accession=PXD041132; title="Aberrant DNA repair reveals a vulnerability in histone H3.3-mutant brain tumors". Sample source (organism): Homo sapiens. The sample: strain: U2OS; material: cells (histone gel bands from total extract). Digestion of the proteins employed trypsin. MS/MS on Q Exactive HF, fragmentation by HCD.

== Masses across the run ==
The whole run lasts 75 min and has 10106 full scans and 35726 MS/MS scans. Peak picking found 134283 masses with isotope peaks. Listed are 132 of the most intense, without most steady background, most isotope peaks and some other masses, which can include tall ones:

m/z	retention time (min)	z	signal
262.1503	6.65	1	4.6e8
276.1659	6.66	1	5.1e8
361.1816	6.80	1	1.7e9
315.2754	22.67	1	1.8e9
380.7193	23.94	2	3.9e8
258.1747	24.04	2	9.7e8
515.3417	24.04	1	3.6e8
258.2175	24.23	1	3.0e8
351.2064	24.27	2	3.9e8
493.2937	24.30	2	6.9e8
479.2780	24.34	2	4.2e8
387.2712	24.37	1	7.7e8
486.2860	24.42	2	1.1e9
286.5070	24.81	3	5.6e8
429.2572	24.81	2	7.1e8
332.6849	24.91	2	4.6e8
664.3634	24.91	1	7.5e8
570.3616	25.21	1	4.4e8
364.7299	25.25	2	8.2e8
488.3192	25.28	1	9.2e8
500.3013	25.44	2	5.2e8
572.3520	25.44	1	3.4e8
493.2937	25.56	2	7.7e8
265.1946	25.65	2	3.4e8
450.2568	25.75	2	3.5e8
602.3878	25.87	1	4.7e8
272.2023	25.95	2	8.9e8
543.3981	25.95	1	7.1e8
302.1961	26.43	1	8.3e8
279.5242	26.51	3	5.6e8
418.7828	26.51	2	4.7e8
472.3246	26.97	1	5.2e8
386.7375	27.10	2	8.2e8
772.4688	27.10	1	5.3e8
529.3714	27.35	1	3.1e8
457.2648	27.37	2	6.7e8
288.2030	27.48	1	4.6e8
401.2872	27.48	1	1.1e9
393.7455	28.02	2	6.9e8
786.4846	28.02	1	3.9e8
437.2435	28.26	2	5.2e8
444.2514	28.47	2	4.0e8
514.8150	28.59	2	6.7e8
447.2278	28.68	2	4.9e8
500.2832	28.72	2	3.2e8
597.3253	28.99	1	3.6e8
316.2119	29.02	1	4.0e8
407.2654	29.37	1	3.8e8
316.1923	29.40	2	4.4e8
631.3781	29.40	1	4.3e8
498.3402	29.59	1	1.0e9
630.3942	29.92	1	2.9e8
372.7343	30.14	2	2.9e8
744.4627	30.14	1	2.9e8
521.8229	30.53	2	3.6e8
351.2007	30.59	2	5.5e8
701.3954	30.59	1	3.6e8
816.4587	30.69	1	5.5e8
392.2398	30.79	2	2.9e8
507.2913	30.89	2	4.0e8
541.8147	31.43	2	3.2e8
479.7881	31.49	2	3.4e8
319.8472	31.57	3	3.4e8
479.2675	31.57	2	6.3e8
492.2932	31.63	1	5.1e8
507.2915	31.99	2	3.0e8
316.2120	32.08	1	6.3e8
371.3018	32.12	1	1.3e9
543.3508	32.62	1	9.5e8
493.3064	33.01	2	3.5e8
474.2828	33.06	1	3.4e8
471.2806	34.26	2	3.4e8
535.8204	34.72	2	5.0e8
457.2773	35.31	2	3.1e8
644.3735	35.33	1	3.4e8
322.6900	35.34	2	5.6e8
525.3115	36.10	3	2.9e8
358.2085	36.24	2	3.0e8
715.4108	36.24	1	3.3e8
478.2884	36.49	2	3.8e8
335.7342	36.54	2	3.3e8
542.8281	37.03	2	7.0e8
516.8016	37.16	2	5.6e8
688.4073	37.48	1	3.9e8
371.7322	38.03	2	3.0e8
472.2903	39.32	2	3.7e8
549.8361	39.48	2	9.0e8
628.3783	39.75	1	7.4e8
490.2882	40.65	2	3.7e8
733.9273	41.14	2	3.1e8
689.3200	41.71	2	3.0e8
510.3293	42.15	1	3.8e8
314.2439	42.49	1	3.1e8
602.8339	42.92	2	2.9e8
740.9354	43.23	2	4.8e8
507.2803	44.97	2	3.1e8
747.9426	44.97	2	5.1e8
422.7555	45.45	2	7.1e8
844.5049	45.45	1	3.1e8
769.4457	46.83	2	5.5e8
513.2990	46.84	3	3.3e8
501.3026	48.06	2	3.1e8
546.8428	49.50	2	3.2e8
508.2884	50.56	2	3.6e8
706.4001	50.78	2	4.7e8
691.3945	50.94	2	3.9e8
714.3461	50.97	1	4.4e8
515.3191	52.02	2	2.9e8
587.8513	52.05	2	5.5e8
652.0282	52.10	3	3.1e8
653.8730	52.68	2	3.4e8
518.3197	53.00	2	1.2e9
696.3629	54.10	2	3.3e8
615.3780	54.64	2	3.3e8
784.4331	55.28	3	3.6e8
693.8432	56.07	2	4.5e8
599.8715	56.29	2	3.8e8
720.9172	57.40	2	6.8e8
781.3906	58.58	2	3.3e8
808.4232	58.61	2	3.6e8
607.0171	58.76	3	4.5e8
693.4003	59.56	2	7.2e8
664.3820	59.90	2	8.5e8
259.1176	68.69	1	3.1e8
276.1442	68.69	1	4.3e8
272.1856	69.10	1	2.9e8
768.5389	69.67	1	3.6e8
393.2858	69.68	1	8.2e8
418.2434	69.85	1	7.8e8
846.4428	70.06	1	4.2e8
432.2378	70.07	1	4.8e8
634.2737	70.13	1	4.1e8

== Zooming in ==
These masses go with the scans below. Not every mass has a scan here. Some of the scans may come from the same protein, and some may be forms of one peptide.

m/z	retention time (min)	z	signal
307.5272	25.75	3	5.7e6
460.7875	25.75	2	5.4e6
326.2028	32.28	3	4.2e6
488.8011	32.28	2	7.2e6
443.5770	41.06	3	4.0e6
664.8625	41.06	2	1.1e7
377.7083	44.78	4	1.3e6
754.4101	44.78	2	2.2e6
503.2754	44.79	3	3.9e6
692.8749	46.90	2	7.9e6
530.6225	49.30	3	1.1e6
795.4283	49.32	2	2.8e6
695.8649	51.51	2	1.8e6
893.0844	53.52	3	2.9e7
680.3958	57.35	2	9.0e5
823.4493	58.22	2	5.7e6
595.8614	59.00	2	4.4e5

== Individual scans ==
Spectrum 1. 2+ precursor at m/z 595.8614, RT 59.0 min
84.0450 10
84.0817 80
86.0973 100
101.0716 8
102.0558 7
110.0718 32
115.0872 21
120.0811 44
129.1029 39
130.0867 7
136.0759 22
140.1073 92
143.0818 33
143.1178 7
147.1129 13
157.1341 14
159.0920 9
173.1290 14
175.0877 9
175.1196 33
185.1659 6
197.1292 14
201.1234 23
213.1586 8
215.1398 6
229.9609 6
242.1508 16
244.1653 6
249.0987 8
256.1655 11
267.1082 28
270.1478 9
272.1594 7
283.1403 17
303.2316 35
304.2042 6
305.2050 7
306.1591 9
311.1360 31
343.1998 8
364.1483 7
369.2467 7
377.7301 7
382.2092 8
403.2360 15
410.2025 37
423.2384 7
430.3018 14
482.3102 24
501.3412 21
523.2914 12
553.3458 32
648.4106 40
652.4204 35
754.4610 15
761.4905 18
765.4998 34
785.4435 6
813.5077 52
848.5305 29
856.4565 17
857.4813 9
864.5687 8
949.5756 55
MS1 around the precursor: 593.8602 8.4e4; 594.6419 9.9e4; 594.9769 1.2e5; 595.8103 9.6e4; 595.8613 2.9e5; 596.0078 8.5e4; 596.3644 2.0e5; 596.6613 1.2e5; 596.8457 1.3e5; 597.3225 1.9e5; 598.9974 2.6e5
Assignments:
mz,ion
147.1129,y1
430.3018,y3
501.3412,y4
648.4106,y5
761.4905,y6
848.5305,y7
949.5756,y8
143.0818,b2
242.1508,b3
343.1998,b4
129.1029,y1-18
130.0867,y1-17
115.0872,a2
272.1594,int. AVT
403.2360,int. FAK[Propionyl]
84.0817,K-17 immonium
86.0973,L/I immonium
120.0811,F immonium
Likeliest peptide: AAVTSLFAK[Propionyl]VK
Probability: 0.90
From: Hemoglobin fetal subunit beta (P02081, Bos taurus) (or a close relative), a common contaminant

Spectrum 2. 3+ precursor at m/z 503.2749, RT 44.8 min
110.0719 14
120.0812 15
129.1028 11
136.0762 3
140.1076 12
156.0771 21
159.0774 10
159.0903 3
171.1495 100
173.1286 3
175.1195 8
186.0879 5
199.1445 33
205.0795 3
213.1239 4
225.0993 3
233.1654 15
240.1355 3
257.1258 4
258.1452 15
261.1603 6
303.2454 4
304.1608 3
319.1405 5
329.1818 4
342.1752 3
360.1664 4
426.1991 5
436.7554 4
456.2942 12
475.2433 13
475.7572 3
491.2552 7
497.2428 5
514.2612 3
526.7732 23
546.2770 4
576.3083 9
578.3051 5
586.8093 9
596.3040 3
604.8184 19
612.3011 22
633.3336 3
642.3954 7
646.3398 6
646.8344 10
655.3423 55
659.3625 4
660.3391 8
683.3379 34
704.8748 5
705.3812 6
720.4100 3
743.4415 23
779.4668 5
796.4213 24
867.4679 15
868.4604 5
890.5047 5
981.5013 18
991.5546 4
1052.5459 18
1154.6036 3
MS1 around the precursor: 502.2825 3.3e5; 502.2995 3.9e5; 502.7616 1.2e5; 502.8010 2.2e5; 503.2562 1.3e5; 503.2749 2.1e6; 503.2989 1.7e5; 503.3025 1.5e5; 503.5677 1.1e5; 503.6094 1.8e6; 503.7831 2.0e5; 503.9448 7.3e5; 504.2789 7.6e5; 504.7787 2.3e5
Assignments:
mz,ion
156.0771,y1
319.1405,y2
475.2433,y3
612.3011,y4
683.3379,y5
342.1752,y5^2
796.4213,y6
867.4679,y7
981.5013,y8
491.2552,y8^2
1052.5459,y9
526.7732,y9^2
576.3083,y10^2
604.8184,y11^2
655.3423,y12^2
704.8748,y13^2
199.1445,b2
596.3040,y11-17^2
646.3398,y12-18^2
646.8344,y12-17^2
171.1495,a2
159.0774,int. TG
186.0879,int. AN
240.1355,int. VTG-18
257.1258,int. ANA
258.1452,int. VTG
329.1818,int. TGVA
110.0719,H immonium
136.0762,Y immonium
705.3812,y13^2+i
Likeliest peptide: VVTGVANALAHRYH
Probability: 0.99
From: Hemoglobin fetal subunit beta (P02081, Bos taurus) (or a close relative), a common contaminant

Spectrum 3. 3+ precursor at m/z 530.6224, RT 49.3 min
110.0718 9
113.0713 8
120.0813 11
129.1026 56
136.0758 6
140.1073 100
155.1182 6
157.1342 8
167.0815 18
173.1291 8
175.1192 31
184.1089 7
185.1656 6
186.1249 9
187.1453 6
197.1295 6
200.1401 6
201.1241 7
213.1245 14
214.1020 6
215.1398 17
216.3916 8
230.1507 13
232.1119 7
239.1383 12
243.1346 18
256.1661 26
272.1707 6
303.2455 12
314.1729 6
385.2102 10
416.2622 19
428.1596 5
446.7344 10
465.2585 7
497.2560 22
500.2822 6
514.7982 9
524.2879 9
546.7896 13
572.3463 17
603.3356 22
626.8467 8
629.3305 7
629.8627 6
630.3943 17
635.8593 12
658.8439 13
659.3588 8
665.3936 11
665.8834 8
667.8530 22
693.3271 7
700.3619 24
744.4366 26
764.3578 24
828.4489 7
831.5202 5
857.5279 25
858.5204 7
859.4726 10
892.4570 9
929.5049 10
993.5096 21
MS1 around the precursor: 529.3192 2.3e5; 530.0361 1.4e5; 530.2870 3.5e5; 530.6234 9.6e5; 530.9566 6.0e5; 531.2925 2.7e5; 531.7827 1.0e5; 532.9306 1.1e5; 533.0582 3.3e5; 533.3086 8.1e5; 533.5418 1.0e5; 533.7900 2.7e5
Assignments:
mz,ion
175.1192,y1
693.3271,y5
764.3578,y6
892.4570,y7
446.7344,y7^2
993.5096,y8
497.2560,y8^2
546.7896,y9^2
603.3356,y10^2
667.8530,y11^2
256.1661,b2
385.2102,b3
500.2822,y4-64
629.3305,y5-64
700.3619,y6-64
929.5049,y8-64
465.2585,y8-64^2
635.8593,y11-64^2
658.8439,y11-18^2
239.1383,b2-17
Likeliest peptide: AK[Propionyl]ELVTKAEM[Oxidation]LER
Probability: 0.90
From: Melanoma-associated antigen 4 (MAGEA4, P43358)

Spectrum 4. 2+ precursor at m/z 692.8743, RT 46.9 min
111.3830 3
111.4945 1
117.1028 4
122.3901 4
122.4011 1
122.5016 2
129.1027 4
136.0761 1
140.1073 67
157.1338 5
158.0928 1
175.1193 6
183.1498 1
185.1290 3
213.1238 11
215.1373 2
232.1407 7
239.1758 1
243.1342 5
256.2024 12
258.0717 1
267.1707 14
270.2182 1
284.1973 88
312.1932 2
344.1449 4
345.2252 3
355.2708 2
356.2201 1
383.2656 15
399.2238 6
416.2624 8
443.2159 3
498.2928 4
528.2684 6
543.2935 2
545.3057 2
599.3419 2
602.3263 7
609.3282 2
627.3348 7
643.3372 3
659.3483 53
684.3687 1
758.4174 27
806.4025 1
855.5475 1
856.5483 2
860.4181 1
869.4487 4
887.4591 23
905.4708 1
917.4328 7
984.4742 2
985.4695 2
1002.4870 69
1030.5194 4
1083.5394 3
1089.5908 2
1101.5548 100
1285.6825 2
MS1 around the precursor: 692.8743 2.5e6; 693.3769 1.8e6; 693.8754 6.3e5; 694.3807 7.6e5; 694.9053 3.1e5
Assignments:
mz,ion
175.1193,y1
232.1407,y2
345.2252,y3
416.2624,y4
545.3057,y5
602.3263,y6
659.3483,y7
758.4174,y8
887.4591,y9
1002.4870,y10
1101.5548,y11
1285.6825,y12
643.3372,y12^2
284.1973,b2
383.2656,b3
498.2928,b4
627.3348,b5
158.0928,y1-17
869.4487,y9-18
984.4742,y10-18
1083.5394,y11-18
267.1707,b2-17
609.3282,b5-18
256.2024,a2
355.2708,a3
599.3419,a5
684.3687,parent-17^2
157.1338,int. AL-28
185.1290,int. AL
344.1449,int. VDE
399.2238,int. K[Propionyl]VD
443.2159,int. VDEV
528.2684,int. K[Propionyl]VDE
985.4695,y10-18+i
Likeliest peptide: VK[Propionyl]VDEVGGEALGR
Probability: 0.90
From: Hemoglobin fetal subunit beta (P02081, Bos taurus) (or a close relative), a common contaminant

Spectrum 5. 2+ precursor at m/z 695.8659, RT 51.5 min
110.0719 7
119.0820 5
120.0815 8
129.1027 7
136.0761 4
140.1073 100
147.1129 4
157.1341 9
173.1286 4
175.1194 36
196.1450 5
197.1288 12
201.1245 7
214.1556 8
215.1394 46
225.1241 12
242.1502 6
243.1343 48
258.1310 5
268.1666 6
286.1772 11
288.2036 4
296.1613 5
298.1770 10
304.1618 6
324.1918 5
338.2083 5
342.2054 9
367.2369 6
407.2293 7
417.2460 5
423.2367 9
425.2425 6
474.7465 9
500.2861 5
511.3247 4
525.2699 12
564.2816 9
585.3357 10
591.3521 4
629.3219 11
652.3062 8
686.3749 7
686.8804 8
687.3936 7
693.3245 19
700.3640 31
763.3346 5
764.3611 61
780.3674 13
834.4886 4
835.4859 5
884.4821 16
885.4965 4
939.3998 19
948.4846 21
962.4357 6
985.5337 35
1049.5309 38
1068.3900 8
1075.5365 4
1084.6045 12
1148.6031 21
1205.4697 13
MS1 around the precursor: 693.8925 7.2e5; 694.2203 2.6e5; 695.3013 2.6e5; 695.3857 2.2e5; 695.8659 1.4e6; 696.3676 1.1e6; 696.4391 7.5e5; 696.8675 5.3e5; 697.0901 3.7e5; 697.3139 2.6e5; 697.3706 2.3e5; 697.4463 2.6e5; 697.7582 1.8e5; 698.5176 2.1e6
Against scan 3, this peptide measures about 199.13 Da lighter. The peaks in common include that scan's y1, y5 and y6.
Assignments:
mz,ion
175.1194,y1
304.1618,y2
417.2460,y3
564.2816,y4
693.3245,y5
764.3611,y6
948.4846,y7
474.7465,y7^2
1049.5309,y8
525.2699,y8^2
1148.6031,y9
243.1343,b2
342.2054,b3
500.2861,y4-64
629.3219,y5-64
700.3640,y6-64
884.4821,y7-64
985.5337,y8-64
1084.6045,y9-64
225.1241,b2-18
324.1918,b3-18
425.2425,b4-18
215.1394,a2
173.1286,int. VT-28
201.1245,int. VT
268.1666,int. TK[Propionyl]-18
286.1772,int. TK[Propionyl]
Likeliest peptide: ELVTK[Propionyl]AEM[Oxidation]LER
Probability: 0.90
From: Melanoma-associated antigen 4 (MAGEA4, P43358)

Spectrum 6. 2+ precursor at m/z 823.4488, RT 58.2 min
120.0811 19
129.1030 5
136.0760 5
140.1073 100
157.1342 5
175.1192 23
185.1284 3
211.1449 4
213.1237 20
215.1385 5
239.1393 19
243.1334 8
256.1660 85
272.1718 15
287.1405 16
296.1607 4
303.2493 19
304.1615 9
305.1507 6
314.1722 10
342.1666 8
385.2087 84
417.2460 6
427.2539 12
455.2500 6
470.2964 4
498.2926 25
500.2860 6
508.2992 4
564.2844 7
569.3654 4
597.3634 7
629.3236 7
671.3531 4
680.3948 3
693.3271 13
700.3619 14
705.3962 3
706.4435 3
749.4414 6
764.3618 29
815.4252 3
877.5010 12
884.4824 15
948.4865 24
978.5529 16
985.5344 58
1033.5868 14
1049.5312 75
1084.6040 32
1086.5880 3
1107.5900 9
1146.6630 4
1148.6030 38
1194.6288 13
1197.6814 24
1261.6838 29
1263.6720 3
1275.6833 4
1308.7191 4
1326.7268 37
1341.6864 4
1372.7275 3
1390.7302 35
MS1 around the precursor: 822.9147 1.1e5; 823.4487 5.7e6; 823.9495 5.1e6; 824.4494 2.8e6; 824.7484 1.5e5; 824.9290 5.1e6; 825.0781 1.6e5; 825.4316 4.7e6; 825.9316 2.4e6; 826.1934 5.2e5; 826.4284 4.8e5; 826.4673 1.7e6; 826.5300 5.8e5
Against scan 3, this peptide measures about 56.04 Da heavier. The peaks in common include that scan's b2, b3, y1, y5 and y6. Shifted by that mass: scan 3's y7 to 948.4865, y8 to 1049.5312.
Assignments:
mz,ion
175.1192,y1
304.1615,y2
417.2460,y3
564.2844,y4
693.3271,y5
764.3618,y6
948.4865,y7
1049.5312,y8
1148.6030,y9
1261.6838,y10
1390.7302,y11
256.1660,b2
385.2087,b3
498.2926,b4
597.3634,b5
500.2860,y4-64
629.3236,y5-64
700.3619,y6-64
884.4824,y7-64
985.5344,y8-64
1084.6040,y9-64
1197.6814,y10-64
1326.7268,y11-64
1372.7275,y11-18
239.1393,b2-17
680.3948,b6-18
470.2964,a4
569.3654,a5
215.1385,int. EL-28
243.1334,int. EL
296.1607,int. K[Propionyl]E-18
314.1722,int. K[Propionyl]E
427.2539,int. K[Propionyl]EL
Likeliest peptide: AK[Propionyl]ELVTK[Propionyl]AEM[Oxidation]LER
Probability: 0.90
From: Melanoma-associated antigen 4 (MAGEA4, P43358)

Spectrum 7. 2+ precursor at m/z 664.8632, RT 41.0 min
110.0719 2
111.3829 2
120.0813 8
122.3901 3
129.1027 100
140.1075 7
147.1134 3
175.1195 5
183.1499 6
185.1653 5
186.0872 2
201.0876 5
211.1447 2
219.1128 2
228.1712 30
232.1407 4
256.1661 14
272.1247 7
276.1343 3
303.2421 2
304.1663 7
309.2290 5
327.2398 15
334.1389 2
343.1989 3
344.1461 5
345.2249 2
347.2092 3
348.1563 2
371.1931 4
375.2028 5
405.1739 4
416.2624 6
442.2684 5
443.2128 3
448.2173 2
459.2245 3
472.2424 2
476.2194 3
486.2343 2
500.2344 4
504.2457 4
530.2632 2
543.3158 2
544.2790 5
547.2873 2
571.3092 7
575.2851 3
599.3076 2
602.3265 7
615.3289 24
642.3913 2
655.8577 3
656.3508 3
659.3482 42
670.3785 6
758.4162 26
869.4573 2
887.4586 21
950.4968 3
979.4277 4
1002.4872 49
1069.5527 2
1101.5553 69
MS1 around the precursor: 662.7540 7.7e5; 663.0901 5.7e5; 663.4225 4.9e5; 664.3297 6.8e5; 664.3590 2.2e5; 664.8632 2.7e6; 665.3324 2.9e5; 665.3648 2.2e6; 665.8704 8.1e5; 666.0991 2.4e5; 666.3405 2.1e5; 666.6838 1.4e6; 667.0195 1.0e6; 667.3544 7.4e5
Compared with scan 4, this peptide measures about 56.02 Da lighter. Shared peaks include scan 4's y3, y4, y6, y7, y8, y9, y10 and y11. Shifted by that mass, divided by the ion's charge: scan 4's b2 to 228.1712, b3 to 327.2398, b4 to 442.2684, b5 to 571.3092, y12^2 to 615.3289.
Assignments:
mz,ion
175.1195,y1
232.1407,y2
345.2249,y3
416.2624,y4
602.3265,y6
659.3482,y7
758.4162,y8
887.4586,y9
1002.4872,y10
1101.5553,y11
615.3289,y12^2
228.1712,b2
327.2398,b3
442.2684,b4
571.3092,b5
670.3785,b6
869.4573,y9-18
211.1447,b2-17
309.2290,b3-18
543.3158,a5
655.8577,parent-18^2
656.3508,parent-17^2
201.0876,int. EA
343.1989,int. KVD
344.1461,int. VDE
371.1931,int. GEAL
443.2128,int. VDEV
472.2424,int. KVDE
Likeliest peptide: VKVDEVGGEALGR
Probability: 0.99
From: Hemoglobin fetal subunit beta (P02081, Bos taurus) (or a close relative), a common contaminant

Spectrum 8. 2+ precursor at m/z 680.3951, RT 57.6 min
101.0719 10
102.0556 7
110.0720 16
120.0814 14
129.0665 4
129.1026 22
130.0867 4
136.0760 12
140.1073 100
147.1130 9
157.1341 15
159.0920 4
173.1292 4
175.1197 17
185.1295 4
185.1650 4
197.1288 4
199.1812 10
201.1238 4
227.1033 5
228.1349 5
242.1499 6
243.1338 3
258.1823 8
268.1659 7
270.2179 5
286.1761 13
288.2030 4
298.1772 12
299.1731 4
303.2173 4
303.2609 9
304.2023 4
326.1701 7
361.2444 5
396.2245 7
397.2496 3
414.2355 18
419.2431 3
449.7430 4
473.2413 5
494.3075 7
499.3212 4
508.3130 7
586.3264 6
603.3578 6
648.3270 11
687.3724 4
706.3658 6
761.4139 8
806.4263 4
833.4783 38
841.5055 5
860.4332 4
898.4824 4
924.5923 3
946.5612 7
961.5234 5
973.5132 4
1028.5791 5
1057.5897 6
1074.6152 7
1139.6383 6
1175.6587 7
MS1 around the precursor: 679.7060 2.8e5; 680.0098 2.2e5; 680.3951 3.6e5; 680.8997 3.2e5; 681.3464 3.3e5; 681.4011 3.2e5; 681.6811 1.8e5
Assignments:
mz,ion
147.1130,y1
361.2444,y3
508.3130,y4
833.4783,y7
946.5612,y8
1074.6152,y9
1175.6587,y10
286.1761,b2
414.2355,b3
129.1026,y1-18
130.0867,y1-17
1057.5897,y9-17
268.1659,b2-18
396.2245,b3-18
157.1341,a1
258.1823,a2
326.1701,int. PEV
473.2413,int. PEVF
586.3264,int. PEVFL
687.3724,int. PEVFLT
101.0719,Q immonium
102.0556,E immonium
120.0814,F immonium
Likeliest peptide: K[Propionyl]TQIPEVFLTK
Probability: 0.90
From: Vitamin D-binding protein (GC, Q3MHN5, Bos taurus), a common contaminant

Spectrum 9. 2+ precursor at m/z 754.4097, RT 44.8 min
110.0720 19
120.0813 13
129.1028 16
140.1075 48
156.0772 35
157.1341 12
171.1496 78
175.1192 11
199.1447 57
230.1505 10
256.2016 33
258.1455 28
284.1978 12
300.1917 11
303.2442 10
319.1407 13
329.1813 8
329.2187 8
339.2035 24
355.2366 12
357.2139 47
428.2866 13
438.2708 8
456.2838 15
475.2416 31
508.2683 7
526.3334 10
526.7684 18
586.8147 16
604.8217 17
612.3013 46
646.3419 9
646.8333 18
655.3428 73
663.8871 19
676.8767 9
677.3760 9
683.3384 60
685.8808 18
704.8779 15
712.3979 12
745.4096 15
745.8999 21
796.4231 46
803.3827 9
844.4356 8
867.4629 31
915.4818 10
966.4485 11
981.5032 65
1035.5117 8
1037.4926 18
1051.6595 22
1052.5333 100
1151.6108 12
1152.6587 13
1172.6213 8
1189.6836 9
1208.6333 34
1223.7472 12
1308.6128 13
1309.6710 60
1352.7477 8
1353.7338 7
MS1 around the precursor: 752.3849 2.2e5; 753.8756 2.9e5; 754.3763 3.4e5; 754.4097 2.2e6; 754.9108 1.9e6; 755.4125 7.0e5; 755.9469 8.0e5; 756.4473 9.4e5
Same neutral mass as scan 2, in a different charge state and at about the same time. The peaks in common include that scan's y6, y7, y8, y9, y9^2, y11^2, y12^2 and y13^2.
Assignments:
mz,ion
156.0772,y1
319.1407,y2
475.2416,y3
612.3013,y4
683.3384,y5
796.4231,y6
867.4629,y7
981.5032,y8
1052.5333,y9
526.7684,y9^2
1151.6108,y10
1208.6333,y11
604.8217,y11^2
1309.6710,y12
655.3428,y12^2
704.8779,y13^2
199.1447,b2
300.1917,b3
357.2139,b4
456.2838,b5
712.3979,b8
1189.6836,b12
1352.7477,b13
676.8767,b13^2
1035.5117,y9-17
646.3419,y12-18^2
646.8333,y12-17^2
339.2035,b4-18
438.2708,b5-18
171.1496,a2
329.2187,a4
428.2866,a5
745.4096,parent-18^2
745.8999,parent-17^2
258.1455,int. VTG
329.1813,int. TGVA
110.0720,H immonium
677.3760,b13^2+i
Likeliest peptide: VVTGVANALAHRYH
Probability: 0.99
From: Hemoglobin fetal subunit beta (P02081, Bos taurus) (or a close relative), a common contaminant

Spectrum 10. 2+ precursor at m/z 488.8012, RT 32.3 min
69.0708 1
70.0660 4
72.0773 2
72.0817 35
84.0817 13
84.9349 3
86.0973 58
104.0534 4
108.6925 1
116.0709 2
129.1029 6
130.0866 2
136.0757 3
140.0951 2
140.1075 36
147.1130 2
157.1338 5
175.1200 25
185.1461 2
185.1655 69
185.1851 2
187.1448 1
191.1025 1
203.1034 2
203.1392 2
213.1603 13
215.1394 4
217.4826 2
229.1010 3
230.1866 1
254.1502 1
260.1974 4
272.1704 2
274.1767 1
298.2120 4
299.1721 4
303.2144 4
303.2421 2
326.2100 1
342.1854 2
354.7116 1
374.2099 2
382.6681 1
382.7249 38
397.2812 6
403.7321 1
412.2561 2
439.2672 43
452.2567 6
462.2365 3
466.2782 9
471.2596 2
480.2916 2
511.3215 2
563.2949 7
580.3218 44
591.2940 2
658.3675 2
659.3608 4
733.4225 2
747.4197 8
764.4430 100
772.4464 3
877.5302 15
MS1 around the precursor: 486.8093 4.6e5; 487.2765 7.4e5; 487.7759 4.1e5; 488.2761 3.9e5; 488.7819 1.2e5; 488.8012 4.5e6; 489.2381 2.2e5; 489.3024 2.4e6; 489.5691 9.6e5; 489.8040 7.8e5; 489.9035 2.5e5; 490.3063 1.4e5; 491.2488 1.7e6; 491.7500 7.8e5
Assignments:
mz,ion
175.1200,y1
303.2144,y2
466.2782,y3
580.3218,y4
764.4430,y5
382.7249,y5^2
877.5302,y6
439.2672,y6^2
213.1603,b2
397.2812,b3
511.3215,b4
563.2949,y4-17
747.4197,y5-17
374.2099,y5-17^2
185.1655,a2
480.2916,parent-17^2
298.2120,int. IK[Propionyl]
299.1721,int. K[Propionyl]N
412.2561,int. IK[Propionyl]N
462.2365,int. K[Propionyl]NY
72.0817,V immonium
84.0817,K-17 immonium
86.0973,L/I immonium
136.0757,Y immonium
Likeliest peptide: VIK[Propionyl]NYKR
Probability: 0.90
From: Melanoma-associated antigen 4 (MAGEA4, P43358) (or a close relative)

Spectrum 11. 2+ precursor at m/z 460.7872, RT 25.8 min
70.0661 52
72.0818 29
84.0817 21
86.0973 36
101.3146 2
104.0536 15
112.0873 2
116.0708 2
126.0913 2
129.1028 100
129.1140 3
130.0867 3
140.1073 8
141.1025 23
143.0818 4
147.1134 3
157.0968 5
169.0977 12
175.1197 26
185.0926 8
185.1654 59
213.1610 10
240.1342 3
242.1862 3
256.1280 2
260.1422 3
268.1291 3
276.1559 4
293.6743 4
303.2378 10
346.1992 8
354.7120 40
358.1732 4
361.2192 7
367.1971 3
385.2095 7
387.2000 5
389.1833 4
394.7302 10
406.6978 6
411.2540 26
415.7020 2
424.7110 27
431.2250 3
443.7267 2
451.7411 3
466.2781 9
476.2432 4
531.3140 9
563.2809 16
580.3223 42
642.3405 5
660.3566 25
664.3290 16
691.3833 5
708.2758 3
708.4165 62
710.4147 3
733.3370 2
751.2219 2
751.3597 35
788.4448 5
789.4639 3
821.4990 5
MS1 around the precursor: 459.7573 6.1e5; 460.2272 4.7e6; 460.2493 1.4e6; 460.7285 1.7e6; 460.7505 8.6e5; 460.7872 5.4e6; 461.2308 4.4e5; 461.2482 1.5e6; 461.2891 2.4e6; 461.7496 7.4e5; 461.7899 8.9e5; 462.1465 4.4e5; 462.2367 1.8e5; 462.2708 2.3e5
Compared with scan 10, this peptide measures about 56.03 Da lighter. The peaks in common include scan 10's b2, y1, y3 and y4. Shifted by that mass, divided by the ion's charge: that scan's y5 to 708.4165, y5^2 to 354.7120, y6 to 821.4990, y6^2 to 411.2540.
Assignments:
mz,ion
175.1197,y1
466.2781,y3
580.3223,y4
708.4165,y5
354.7120,y5^2
821.4990,y6
411.2540,y6^2
213.1610,b2
691.3833,y5-17
346.1992,y5-17^2
185.1654,a2
242.1862,int. IK
72.0818,V immonium
84.0817,K-17 immonium
86.0973,L/I immonium
112.0873,R-17 immonium
129.1140,R immonium
Likeliest peptide: VIKNYKR
Probability: 0.95
From: Melanoma-associated antigen 4 (MAGEA4, P43358) (or a close relative)
Probably mixed in: APSTSDSVR, charge 2, m/z 460.23; its peaks: b2 169.0977, b3 256.1280, y3 361.2192, y5 563.2809, y6 664.3290, y7 751.3597

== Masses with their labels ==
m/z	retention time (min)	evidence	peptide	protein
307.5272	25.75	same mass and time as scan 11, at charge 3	VIKNYKR	MAGEA4 (or a close relative)
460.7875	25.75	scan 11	VIKNYKR	MAGEA4 (or a close relative)
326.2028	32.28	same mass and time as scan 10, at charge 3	VIK[Propionyl]NYKR	MAGEA4 (or a close relative)
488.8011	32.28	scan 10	VIK[Propionyl]NYKR	MAGEA4 (or a close relative)
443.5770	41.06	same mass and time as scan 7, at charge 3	VKVDEVGGEALGR	Hemoglobin fetal subunit beta (P02081) of Bos taurus (or a close relative), a contaminant
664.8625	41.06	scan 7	VKVDEVGGEALGR	Hemoglobin fetal subunit beta (P02081) of Bos taurus (or a close relative), a contaminant
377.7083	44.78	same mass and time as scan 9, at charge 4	VVTGVANALAHRYH	Hemoglobin fetal subunit beta (P02081) of Bos taurus (or a close relative), a contaminant
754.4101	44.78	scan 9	VVTGVANALAHRYH	Hemoglobin fetal subunit beta (P02081) of Bos taurus (or a close relative), a contaminant
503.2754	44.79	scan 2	VVTGVANALAHRYH	Hemoglobin fetal subunit beta (P02081) of Bos taurus (or a close relative), a contaminant
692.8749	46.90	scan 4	VK[Propionyl]VDEVGGEALGR	Hemoglobin fetal subunit beta (P02081) of Bos taurus (or a close relative), a contaminant
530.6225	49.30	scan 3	AK[Propionyl]ELVTKAEM[Oxidation]LER	MAGEA4
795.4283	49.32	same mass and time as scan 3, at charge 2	AK[Propionyl]ELVTKAEM[Oxidation]LER	MAGEA4
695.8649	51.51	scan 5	ELVTK[Propionyl]AEM[Oxidation]LER	MAGEA4
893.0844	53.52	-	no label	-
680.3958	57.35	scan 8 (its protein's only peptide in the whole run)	K[Propionyl]TQIPEVFLTK	GC of Bos taurus, a contaminant (rests on one peptide)
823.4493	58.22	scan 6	AK[Propionyl]ELVTK[Propionyl]AEM[Oxidation]LER	MAGEA4
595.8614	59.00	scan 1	AAVTSLFAK[Propionyl]VK	Hemoglobin fetal subunit beta (P02081) of Bos taurus (or a close relative), a contaminant

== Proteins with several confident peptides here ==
- Scans 1, 2, 4, 7 and 9: 3 peptides of Hemoglobin fetal subunit beta (P02081, Bos taurus), a common contaminant. These scans cover residues 8-29 and 132-145 of its 145 residues.
- Scans 3, 5, 6, 10 and 11: 3 peptides of Melanoma-associated antigen 4 (MAGEA4, P43358). These scans cover residues 127-146 of its 317 residues. 1 of the peptides could also come from a close relative.